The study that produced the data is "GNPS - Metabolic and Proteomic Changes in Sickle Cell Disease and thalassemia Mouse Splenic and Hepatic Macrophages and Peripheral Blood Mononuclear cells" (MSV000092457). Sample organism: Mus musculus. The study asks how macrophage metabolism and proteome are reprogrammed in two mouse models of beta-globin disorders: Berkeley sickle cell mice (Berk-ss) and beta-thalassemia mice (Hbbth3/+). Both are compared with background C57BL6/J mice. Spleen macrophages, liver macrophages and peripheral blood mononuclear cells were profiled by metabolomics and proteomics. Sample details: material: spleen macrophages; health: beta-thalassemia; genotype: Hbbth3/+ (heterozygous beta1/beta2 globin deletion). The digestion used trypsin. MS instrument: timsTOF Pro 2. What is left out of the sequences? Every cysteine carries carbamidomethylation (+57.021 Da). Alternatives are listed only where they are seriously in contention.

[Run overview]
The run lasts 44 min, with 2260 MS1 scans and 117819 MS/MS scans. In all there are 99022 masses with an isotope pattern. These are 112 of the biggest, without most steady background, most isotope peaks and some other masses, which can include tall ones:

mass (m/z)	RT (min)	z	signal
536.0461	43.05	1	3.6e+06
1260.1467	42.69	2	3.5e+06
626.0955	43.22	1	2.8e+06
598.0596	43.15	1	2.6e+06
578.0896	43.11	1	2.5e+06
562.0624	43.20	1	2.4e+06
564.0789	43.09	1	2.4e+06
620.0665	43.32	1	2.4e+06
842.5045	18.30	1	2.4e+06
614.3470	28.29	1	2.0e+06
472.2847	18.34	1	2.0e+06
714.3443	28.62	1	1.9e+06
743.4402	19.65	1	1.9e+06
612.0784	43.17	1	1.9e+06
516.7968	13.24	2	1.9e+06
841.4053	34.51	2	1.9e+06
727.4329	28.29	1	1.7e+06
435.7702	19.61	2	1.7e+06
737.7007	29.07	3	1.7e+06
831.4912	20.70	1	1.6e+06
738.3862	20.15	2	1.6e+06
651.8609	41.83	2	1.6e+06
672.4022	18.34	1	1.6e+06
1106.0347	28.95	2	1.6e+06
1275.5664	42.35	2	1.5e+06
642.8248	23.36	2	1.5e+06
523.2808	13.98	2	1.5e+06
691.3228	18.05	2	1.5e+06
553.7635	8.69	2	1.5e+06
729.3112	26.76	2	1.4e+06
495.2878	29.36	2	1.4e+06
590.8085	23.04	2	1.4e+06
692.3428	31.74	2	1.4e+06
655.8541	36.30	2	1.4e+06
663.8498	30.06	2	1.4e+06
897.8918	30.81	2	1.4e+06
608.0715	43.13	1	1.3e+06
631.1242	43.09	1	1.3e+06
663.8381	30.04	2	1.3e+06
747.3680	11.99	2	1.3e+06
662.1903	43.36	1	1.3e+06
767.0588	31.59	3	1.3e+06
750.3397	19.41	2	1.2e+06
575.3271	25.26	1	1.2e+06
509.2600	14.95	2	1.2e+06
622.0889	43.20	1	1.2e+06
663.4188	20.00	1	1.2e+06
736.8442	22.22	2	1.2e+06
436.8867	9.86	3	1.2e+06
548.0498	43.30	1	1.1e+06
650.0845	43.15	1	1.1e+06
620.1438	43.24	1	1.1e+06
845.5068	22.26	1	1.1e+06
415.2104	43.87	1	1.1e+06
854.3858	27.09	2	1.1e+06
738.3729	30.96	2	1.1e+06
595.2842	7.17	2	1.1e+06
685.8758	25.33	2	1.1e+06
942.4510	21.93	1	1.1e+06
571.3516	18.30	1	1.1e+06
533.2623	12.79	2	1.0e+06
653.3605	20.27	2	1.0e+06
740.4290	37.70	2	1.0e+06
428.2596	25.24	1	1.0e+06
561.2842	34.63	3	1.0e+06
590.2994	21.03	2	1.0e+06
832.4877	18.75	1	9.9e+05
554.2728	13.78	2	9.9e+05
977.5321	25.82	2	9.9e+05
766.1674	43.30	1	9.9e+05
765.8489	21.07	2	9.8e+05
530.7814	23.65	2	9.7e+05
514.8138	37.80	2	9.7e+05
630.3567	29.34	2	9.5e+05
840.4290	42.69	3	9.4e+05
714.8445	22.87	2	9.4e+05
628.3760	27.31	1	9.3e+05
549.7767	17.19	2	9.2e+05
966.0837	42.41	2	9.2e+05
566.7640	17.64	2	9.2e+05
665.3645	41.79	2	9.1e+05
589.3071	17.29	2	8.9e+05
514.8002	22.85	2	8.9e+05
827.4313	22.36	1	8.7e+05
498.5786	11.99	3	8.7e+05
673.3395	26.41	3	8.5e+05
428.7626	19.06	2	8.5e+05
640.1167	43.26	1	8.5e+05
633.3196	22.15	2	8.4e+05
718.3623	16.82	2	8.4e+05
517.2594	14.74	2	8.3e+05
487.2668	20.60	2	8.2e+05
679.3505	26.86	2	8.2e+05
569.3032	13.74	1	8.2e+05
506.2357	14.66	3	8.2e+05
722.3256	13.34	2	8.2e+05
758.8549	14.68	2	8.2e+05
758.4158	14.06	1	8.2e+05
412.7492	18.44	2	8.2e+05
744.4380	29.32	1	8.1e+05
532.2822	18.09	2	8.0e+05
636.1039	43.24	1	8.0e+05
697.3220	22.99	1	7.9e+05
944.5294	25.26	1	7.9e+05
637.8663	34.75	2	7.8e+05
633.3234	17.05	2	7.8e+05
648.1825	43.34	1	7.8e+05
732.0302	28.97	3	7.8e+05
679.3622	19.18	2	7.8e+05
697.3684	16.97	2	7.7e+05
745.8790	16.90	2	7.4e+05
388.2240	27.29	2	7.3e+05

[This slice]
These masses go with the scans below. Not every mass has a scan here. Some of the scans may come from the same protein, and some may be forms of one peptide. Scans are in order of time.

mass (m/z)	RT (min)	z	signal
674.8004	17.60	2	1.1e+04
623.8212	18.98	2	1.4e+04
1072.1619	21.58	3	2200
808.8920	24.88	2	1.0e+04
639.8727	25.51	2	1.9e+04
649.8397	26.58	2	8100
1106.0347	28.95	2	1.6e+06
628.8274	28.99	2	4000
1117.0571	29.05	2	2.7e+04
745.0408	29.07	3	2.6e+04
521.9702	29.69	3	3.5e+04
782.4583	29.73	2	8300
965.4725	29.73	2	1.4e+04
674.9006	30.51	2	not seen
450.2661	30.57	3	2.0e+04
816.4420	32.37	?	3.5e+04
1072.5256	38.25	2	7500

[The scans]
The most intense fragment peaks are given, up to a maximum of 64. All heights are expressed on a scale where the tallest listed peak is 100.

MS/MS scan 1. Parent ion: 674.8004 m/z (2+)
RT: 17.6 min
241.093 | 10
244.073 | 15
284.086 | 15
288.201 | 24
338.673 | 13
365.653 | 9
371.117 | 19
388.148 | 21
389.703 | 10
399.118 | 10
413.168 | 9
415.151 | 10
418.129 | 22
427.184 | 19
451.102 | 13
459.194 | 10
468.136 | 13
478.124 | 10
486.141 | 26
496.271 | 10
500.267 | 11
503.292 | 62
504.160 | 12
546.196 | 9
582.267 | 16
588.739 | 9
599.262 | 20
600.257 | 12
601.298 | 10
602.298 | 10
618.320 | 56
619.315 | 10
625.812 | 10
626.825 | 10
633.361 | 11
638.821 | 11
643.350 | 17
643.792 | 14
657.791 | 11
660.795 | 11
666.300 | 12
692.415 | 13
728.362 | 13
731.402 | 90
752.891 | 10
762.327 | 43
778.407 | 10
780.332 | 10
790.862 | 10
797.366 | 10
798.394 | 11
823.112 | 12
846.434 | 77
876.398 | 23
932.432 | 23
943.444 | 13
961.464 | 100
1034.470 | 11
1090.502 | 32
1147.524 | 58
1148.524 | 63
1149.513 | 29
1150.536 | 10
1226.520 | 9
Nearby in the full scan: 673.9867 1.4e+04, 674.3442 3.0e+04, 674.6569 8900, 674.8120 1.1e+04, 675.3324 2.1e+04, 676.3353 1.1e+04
Assignments:
  503.292 y4
  618.320 y5 +D
  731.402 y6 +L
  846.434 y7 +D
  961.464 y8 +D
  1090.502 y9 +E
  1147.524 y10 +G
  388.148 b4
  601.298 y5-NH3
  943.444 y8-H2O
  241.093 b3-H2O
  371.117 b4-NH3
  486.141 b5-NH3
  666.300 p-NH3++
  1148.524 y10 isotope
Hits:
#1 NSGEDDLDSLQR (99%)

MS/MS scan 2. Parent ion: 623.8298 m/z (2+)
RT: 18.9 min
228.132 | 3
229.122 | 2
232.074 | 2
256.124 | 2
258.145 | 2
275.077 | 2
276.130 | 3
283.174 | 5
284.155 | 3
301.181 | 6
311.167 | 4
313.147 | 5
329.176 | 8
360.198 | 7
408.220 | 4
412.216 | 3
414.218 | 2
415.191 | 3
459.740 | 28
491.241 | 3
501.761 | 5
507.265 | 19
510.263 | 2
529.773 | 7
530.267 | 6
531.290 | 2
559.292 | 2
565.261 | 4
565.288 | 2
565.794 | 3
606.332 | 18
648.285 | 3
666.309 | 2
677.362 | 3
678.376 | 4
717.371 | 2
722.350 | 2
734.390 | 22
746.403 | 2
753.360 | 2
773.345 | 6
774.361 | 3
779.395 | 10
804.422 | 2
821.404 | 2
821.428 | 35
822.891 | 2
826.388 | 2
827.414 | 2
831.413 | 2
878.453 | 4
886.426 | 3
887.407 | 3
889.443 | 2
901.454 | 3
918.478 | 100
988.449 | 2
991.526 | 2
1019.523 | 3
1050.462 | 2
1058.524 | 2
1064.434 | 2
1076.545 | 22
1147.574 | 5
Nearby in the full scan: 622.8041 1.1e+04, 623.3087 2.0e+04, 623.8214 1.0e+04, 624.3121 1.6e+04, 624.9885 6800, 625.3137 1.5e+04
Assignments:
  360.198 y3 +GQR
  507.265 y4 +F
  606.332 y5 +V
  677.362 y6 +A
  734.390 y7 +G
  821.428 y8 +S
  918.478 y9 +P
  459.740 y9++
  1019.523 y10 +T
  510.263 y10++
  1076.545 y11 +G
  1147.574 y12 +A
  228.132 b3 +VAG
  329.176 b4 +T
  717.371 y7-NH3
  901.454 y9-NH3
  501.761 y10-NH3++
  1058.524 y11-H2O
  529.773 y11-H2O++
  530.267 y11-NH3++
  565.288 y12-H2O++
  311.167 b4-H2O
  408.220 b5-H2O
  313.147 internal PSGA
  412.216 internal PSGAV
  565.794 y12-H2O++ isotope
Hits:
#1 VAGTPSGAVFGQR (99%)

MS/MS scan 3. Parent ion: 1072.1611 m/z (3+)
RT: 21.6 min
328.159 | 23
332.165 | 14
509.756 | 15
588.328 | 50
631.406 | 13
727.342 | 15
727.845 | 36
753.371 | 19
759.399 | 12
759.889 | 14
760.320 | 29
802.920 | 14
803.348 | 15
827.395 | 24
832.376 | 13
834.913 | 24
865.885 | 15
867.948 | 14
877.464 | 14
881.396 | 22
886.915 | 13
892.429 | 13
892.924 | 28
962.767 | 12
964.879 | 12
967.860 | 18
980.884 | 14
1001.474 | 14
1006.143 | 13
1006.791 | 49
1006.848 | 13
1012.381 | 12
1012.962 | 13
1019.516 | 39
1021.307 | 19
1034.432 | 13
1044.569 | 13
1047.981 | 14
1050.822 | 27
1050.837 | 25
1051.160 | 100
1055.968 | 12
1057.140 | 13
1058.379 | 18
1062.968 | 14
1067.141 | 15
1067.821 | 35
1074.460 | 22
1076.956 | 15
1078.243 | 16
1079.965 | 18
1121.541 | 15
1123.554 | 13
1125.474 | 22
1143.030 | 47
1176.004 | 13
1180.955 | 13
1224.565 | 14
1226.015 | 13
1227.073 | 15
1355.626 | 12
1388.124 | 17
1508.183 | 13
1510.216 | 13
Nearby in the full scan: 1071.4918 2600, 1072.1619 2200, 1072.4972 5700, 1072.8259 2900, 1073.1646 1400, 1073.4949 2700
Assignments:
  588.328 y6
  727.342 y13++
  834.913 y15++ +SK
  892.429 y16++ +D
  1143.030 y20++
  1224.565 y21++ +Y
  1508.183 y25++
  328.159 b3 +AQQ
  881.396 b14++
  1176.004 b19++
  1012.962 y18-NH3++
  1050.822 p-CH4SO+++
  892.924 y16++ isotope
Hits:
#1 AQQLYYYKDEEDSKPQGCM[Oxidation]YLPGSTVK (90%)

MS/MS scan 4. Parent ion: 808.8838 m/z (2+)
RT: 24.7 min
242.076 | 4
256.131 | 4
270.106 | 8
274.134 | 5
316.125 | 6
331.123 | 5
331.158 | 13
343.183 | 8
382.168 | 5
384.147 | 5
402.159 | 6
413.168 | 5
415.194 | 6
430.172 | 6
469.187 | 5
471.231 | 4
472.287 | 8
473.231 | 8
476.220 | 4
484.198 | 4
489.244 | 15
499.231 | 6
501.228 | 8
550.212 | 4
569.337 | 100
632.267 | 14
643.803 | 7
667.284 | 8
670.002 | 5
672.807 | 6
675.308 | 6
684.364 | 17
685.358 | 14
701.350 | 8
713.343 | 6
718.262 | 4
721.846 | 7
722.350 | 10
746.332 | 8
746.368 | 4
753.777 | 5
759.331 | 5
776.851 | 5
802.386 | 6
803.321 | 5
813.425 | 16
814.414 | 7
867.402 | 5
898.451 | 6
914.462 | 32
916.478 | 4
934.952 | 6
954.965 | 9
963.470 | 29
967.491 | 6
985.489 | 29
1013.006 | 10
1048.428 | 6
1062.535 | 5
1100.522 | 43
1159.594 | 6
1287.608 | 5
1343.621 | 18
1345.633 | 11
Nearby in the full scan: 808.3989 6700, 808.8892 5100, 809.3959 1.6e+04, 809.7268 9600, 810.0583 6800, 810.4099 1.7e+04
Assignments:
  472.287 y4
  569.337 y5 +P
  684.364 y6 +D
  914.462 y8 +TE
  985.489 y9 +A
  1100.522 y10 +D
  643.803 y11++ +W
  1343.621 y12 +G
  721.846 y13++ +V
  331.158 b4
  632.267 b6 +WD
  1048.428 b10
  967.491 y9-H2O
  713.343 y13-NH3++
  256.131 b3-H2O
  499.231 b5-H2O
  430.172 internal GWDA
  722.350 y13++ isotope
Hits:
#1 SSVGWDATEDPPLSR (99%)

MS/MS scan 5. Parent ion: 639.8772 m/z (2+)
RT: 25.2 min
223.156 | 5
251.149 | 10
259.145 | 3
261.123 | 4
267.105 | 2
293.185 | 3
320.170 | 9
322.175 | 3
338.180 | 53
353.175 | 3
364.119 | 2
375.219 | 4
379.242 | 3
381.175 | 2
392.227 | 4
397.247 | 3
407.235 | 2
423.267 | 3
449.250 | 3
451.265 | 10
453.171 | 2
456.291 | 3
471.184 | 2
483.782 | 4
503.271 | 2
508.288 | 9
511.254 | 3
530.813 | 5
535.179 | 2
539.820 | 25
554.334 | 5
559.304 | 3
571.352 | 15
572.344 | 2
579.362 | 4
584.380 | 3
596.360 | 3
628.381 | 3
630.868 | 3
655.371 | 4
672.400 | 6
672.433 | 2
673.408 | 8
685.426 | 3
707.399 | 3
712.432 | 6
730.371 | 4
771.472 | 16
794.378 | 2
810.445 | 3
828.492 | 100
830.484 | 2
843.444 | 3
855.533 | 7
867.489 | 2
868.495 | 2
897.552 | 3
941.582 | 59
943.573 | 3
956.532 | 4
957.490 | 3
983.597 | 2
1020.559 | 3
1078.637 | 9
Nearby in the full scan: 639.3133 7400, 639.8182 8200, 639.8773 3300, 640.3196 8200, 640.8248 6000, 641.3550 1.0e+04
Assignments:
  571.352 y5
  672.400 y6 +T
  771.472 y7 +V
  828.492 y8 +G
  941.582 y9 +L
  1078.637 y10 +H
  539.820 y10++
  596.360 y11++ +L
  338.180 b3 +SLH
  451.265 b4 +L
  508.288 b5 +G
  456.291 y4-H2O
  554.334 y5-NH3
  655.371 y6-NH3
  530.813 y10-H2O++
  320.170 b3-H2O
  423.267 a4
  630.868 p-H2O++
  223.156 internal LH-CO
  251.149 internal LH
  397.247 internal PSVL
Hits:
#1 SLHLGVTPSVLR (99%)

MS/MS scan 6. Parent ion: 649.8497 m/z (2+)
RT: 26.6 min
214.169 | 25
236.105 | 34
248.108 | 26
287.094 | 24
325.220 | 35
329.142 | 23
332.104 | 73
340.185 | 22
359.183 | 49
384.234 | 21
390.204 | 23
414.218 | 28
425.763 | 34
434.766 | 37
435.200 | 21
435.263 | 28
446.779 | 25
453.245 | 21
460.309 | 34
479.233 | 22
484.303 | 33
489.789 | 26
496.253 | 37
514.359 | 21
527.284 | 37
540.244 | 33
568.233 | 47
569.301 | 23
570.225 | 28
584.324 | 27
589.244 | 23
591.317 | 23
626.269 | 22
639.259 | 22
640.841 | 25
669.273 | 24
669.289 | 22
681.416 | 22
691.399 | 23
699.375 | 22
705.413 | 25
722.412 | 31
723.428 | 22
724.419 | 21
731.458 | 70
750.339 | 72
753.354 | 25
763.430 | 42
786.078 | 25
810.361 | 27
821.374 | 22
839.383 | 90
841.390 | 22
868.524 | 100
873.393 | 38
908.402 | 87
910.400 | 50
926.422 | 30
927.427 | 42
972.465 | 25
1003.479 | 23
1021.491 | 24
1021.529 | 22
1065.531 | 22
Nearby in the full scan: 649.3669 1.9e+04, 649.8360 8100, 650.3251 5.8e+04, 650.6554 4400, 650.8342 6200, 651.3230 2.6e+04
Assignments:
  460.309 y4
  731.458 y7 +TVA
  868.524 y8 +H
  434.766 y8++
  484.303 y9++ +V
  332.104 b3 +DTD
  568.233 b5 +VH
  669.289 b6 +T
  839.383 b8 +VA
  926.422 b9 +S
  425.763 y8-H2O++
  750.339 b7-H2O
  821.374 b8-H2O
  908.402 b9-H2O
  1021.491 b10-H2O
  640.841 p-H2O++
Hits:
#1 DTDVHTVASLLK (99%)

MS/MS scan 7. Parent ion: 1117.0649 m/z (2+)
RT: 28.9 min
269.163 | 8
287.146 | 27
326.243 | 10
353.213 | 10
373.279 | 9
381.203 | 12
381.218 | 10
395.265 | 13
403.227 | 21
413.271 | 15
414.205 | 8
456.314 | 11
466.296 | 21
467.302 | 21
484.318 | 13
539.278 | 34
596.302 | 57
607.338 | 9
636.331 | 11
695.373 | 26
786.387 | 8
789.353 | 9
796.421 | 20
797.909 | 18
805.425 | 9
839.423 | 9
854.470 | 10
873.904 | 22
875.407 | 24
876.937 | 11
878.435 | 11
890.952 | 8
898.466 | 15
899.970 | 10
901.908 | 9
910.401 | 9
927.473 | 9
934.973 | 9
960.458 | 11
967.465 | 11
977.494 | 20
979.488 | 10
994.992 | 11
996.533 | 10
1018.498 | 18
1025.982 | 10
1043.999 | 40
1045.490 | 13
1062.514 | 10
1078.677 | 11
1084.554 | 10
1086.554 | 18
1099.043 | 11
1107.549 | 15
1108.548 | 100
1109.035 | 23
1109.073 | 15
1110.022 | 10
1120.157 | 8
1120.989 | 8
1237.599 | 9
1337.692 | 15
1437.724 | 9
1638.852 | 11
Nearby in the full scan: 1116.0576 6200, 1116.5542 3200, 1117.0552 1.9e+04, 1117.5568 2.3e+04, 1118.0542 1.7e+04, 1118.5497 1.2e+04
Assignments:
  381.218 y3 +SFK
  539.278 y5 +GT
  596.302 y6 +G
  695.373 y7 +V
  796.421 y8 +T
  996.533 y10 +VT
  977.494 b9
  1237.599 b11 +PY
  1437.724 b13 +VT
  1043.999 b20++
  287.146 b2-NH3
  786.387 b7-NH3
  960.458 b9-NH3
  839.423 b16-NH3++
  1108.548 p-NH3++
Hits:
#1 FRPSFPASSPYVTTVGGTSFK (90%)

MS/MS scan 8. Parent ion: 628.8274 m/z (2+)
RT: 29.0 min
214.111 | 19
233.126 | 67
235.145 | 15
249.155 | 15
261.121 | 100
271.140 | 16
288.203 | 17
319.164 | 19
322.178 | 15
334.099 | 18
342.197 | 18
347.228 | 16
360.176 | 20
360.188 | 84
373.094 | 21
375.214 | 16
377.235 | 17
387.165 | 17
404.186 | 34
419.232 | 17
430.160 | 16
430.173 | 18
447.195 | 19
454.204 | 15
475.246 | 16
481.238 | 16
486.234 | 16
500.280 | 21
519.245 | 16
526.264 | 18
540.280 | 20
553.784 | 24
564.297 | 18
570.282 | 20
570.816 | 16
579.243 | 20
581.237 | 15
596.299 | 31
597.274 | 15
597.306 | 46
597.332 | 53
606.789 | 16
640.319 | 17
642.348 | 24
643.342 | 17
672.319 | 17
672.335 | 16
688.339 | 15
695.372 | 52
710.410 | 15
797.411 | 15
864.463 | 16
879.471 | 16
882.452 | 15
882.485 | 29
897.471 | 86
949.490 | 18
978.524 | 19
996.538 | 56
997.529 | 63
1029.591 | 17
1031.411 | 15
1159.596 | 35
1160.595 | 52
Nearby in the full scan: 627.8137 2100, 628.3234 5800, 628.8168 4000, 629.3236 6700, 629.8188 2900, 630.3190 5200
Relative to scan 7, the neutral mass is about 976.47 Da lighter. Recurring here: scan 7's y6, y7 and y10. Moved by the same mass: scan 7's b11 to 261.121 (b2 here).
Assignments:
  596.299 y6
  695.372 y7 +V
  897.471 y9 +TT
  996.538 y10 +V
  1159.596 y11 +Y
  261.121 b2 +PY
  360.188 b3 +V
  879.471 y9-H2O
  978.524 y10-H2O
  643.342 b6-H2O
  233.126 a2
Hits:
#1 PYVTTVGGTSFK (80%)

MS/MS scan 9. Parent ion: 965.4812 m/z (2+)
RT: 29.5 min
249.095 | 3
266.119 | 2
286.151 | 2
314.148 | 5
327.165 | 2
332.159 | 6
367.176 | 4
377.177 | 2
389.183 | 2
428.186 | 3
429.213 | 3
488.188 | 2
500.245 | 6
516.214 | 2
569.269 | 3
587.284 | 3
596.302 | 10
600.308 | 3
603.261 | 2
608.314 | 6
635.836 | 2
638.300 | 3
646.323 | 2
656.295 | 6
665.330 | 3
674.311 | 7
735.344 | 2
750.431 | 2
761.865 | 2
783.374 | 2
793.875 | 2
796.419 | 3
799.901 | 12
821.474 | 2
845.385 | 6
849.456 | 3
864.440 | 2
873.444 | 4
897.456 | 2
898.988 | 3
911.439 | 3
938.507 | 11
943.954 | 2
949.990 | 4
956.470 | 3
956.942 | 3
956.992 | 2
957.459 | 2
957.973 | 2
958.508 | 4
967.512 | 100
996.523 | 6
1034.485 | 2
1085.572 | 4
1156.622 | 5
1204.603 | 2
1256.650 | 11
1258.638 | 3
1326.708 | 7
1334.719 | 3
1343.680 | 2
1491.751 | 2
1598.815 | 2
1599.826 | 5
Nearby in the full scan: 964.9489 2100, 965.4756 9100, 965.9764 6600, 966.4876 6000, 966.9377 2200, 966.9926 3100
Compared with scan 7, this peptide measures about 303.17 Da lighter. The peaks in common include scan 7's y6, y8 and y10. Shifted by that mass: scan 7's b9 to 674.311 (b7 here).
Assignments:
  596.302 y6
  796.419 y8 +TV
  897.456 y9 +T
  996.523 y10 +V
  1256.650 y12 +PY
  1343.680 y13 +S
  1598.815 y16 +PAS
  799.901 y16++
  873.444 y17++ +F
  332.159 b3 +PSF
  429.213 b4 +P
  500.245 b5 +A
  587.284 b6 +S
  674.311 b7 +S
  864.440 y17-H2O++
  314.148 b3-H2O
  569.269 b6-H2O
  656.295 b7-H2O
  956.470 p-H2O++
Hits:
#1 PSFPASSPYVTTVGGTSFK (99%)

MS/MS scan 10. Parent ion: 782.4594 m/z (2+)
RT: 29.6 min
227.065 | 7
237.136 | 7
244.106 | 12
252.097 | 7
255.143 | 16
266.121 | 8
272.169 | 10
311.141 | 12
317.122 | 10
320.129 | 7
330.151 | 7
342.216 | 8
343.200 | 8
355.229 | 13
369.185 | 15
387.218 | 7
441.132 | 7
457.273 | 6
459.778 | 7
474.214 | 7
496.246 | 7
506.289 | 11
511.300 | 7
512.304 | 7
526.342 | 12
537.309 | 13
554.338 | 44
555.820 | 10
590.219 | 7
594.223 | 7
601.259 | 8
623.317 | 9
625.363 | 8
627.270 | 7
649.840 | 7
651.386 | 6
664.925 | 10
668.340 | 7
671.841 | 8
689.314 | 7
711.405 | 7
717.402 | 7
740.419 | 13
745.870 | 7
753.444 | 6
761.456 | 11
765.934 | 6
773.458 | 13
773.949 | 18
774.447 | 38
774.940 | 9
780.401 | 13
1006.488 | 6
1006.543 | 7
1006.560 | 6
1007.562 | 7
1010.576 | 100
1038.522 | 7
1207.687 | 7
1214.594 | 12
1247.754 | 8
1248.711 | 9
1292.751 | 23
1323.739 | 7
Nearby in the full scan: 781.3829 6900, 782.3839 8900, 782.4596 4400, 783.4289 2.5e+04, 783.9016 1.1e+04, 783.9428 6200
Assignments:
  272.169 y2 +PR
  457.273 y8++
  1010.576 y9 +P
  554.338 b5
  651.386 b6 +P
  459.778 b9++ +PLG
  1292.751 b12 +FLN
  255.143 y2-NH3
  369.185 y3-NH3
  717.402 y13-NH3++
  537.309 b5-NH3
  526.342 a5
  773.458 p-H2O++
  773.949 p-NH3++
Hits:
#1 ILNGRPPLGFLNPR (90%)

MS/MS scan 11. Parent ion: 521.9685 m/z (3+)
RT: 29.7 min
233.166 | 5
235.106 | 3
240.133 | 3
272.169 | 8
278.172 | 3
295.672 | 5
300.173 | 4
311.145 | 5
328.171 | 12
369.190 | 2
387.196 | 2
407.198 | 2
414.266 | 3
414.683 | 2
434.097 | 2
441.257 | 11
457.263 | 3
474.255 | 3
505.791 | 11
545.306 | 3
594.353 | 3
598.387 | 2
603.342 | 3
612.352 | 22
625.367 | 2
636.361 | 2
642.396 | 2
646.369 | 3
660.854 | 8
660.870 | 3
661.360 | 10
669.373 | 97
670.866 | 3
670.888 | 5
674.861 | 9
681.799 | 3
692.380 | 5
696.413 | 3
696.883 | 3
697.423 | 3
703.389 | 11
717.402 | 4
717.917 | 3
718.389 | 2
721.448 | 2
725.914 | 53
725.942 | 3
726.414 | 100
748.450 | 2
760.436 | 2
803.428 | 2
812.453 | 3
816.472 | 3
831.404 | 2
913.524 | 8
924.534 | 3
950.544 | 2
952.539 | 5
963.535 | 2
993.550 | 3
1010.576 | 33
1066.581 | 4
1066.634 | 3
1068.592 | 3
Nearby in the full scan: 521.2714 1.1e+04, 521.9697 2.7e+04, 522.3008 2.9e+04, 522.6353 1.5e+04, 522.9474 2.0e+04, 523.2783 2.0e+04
Same neutral mass as scan 10, at another charge and at about the same time. Recurring here: scan 10's y2, y8++ and y9.
Assignments:
  272.169 y2 +PR
  646.369 y5 +FLN
  703.389 y6 +G
  816.472 y7 +L
  913.524 y8 +P
  457.263 y8++
  1010.576 y9 +P
  505.791 y9++
  612.352 y11++ +GR
  669.373 y12++ +N
  725.914 y13++ +L
  748.450 b7
  369.190 y3-NH3
  993.550 y9-NH3
  660.854 y12-NH3++
  717.402 y13-NH3++
  328.171 internal NGR
  441.257 internal LNGR
  625.367 internal PPLGFL
  661.360 y12-NH3++ isotope
Hits:
#1 ILNGRPPLGFLNPR (99%)

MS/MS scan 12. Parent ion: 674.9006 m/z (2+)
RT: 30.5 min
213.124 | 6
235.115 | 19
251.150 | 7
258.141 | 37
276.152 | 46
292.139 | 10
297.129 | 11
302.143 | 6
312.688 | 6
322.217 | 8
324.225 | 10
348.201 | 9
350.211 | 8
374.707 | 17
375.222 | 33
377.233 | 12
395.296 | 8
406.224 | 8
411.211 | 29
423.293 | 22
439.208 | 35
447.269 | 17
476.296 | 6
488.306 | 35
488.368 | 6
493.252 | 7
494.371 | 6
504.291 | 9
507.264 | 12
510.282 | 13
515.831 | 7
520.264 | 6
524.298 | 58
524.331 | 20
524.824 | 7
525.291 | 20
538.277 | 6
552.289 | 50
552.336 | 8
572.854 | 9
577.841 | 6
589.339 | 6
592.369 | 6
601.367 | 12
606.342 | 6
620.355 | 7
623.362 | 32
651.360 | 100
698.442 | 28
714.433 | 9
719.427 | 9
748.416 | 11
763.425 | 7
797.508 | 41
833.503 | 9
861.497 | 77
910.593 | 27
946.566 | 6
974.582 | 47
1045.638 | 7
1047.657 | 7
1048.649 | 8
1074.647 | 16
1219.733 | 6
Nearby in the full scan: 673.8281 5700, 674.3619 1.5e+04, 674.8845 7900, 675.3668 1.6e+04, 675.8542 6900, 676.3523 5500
Assignments:
  276.152 y2 +EK
  375.222 y3 +V
  488.306 y4 +L
  698.442 y6 +PI
  797.508 y7 +V
  910.593 y8 +L
  1047.657 y9 +H
  524.331 y9++
  572.854 y10++ +P
  601.367 y11++ +G
  439.208 b4
  552.289 b5 +L
  651.360 b6 +V
  748.416 b7 +P
  374.707 b7++
  861.497 b8 +I
  974.582 b9 +L
  258.141 y2-H2O
  592.369 y11-H2O++
  411.211 a4
  524.298 a5
  623.362 a6
  833.503 a8
  251.150 internal HL
  292.139 internal GPH
  324.225 internal PIL
  348.201 internal PHL
  423.293 internal LVPI
  447.269 internal PHLV
  552.336 internal PILVE
Hits:
#1 FGPHLVPILVEK (99%)

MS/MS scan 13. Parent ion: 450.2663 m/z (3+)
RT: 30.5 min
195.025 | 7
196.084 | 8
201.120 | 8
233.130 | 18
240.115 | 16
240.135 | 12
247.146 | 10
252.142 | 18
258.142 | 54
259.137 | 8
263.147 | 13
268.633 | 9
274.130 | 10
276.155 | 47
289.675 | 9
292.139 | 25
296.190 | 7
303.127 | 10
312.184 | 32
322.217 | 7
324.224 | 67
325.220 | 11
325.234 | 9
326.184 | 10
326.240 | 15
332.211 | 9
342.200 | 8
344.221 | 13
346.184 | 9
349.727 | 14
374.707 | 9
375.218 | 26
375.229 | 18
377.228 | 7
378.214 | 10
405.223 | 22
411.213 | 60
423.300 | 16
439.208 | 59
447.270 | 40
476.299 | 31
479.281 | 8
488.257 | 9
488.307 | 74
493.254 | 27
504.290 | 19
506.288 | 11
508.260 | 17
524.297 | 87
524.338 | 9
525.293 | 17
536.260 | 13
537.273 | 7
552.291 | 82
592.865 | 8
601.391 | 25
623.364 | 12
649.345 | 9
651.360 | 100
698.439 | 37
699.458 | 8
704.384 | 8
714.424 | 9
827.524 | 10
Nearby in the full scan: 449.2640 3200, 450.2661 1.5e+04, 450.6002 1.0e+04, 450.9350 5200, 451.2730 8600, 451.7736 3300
The same neutral mass as scan 12, at another charge and at about the same time. Recurring here: scan 12's b4, b5, b6, b7++, y2, y4 and y6.
Assignments:
  276.155 y2 +EK
  488.307 y4 +LV
  601.391 y5 +I
  698.439 y6 +P
  349.727 y6++
  439.208 b4
  552.291 b5 +L
  651.360 b6 +V
  326.184 b6++
  374.707 b7++ +P
  258.142 y2-H2O
  411.213 a4
  524.297 a5
  623.364 a6
  292.139 internal GPH
  326.240 internal ILV
  342.200 internal LVE
  405.223 internal GPHL
  447.270 internal PHLV
Hits:
#1 FGPHLVPILVEK (99%)

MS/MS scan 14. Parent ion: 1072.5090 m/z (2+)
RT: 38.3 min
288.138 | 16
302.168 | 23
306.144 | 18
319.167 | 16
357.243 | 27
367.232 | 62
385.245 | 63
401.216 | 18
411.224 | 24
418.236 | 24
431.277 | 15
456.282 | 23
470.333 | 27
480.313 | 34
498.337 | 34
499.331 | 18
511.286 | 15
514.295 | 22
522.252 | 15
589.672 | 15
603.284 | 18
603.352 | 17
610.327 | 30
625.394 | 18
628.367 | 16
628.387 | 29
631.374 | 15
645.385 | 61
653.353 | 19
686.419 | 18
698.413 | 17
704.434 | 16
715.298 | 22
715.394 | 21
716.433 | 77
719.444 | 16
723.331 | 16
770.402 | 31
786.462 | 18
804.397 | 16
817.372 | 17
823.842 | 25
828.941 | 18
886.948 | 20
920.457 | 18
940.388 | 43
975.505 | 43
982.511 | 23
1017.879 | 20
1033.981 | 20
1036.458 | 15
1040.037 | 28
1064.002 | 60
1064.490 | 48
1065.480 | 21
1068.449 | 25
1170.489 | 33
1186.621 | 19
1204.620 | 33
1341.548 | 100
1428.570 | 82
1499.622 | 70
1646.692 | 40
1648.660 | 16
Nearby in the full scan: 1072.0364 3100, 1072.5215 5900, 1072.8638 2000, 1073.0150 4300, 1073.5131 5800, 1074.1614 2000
Assignments:
  319.167 y3 +SGR
  418.236 y4 +V
  723.331 y6 +W[Dioxidation]S
  940.388 y8 +GC
  1068.449 y10 +GA
  1341.548 y13 +GDT
  1428.570 y14 +S
  1499.622 y15 +A
  1646.692 y16 +F
  823.842 y16++
  385.245 b4
  498.337 b5 +L
  645.385 b6 +F
  716.433 b7 +A
  975.505 b10 +SGD
  1204.620 b13 +TGA
  401.216 y4-NH3
  367.232 b4-H2O
  480.313 b5-H2O
  698.413 b7-H2O
  1186.621 b13-H2O
  470.333 a5
  1064.002 p-NH3++
  306.144 internal FAS
Hits:
#1 GLTLLFASGDTGAGCW[Dioxidation]SVSGR (85%)

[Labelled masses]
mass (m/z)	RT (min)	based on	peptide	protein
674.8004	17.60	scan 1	NSGEDDLDSLQR	Arhgap25
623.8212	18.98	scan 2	VAGTPSGAVFGQR	Arhgap25
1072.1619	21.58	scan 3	AQQLYYYKDEEDSKPQGCM[Oxidation]YLPGSTVK	Arhgap25
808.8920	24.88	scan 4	SSVGWDATEDPPLSR	Arhgap25
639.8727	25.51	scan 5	SLHLGVTPSVLR	Tpp1
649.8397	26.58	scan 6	DTDVHTVASLLK	Arhgap25
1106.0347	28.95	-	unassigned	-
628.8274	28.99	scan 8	PYVTTVGGTSFK (uncertain)	Tpp1, if the peptide is right
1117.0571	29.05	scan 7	FRPSFPASSPYVTTVGGTSFK	Tpp1
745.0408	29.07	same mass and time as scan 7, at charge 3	FRPSFPASSPYVTTVGGTSFK	Tpp1
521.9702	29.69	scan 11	ILNGRPPLGFLNPR	Tpp1
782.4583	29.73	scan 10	ILNGRPPLGFLNPR	Tpp1
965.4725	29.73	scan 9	PSFPASSPYVTTVGGTSFK	Tpp1
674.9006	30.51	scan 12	FGPHLVPILVEK	Arhgap25
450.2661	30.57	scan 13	FGPHLVPILVEK	Arhgap25
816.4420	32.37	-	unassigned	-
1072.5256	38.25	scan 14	GLTLLFASGDTGAGCW[Dioxidation]SVSGR	Tpp1

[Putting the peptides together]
- Scans 1, 2, 3, 4, 6, 12 and 13: 6 peptides of Rho GTPase-activating protein 25 (Arhgap25, Q8BYW1). These scans cover residues 72-98, 149-161, 172-183, 226-237, 379-393 and 545-556 of its 648 residues.
- Scans 5, 7, 9, 10, 11 and 14: 5 peptides of Tripeptidyl-peptidase 1 (Tpp1, O89023). These scans cover residues 194-205, 350-370, 373-393 and 492-505 of its 562 residues. Scan 8 may belong here too.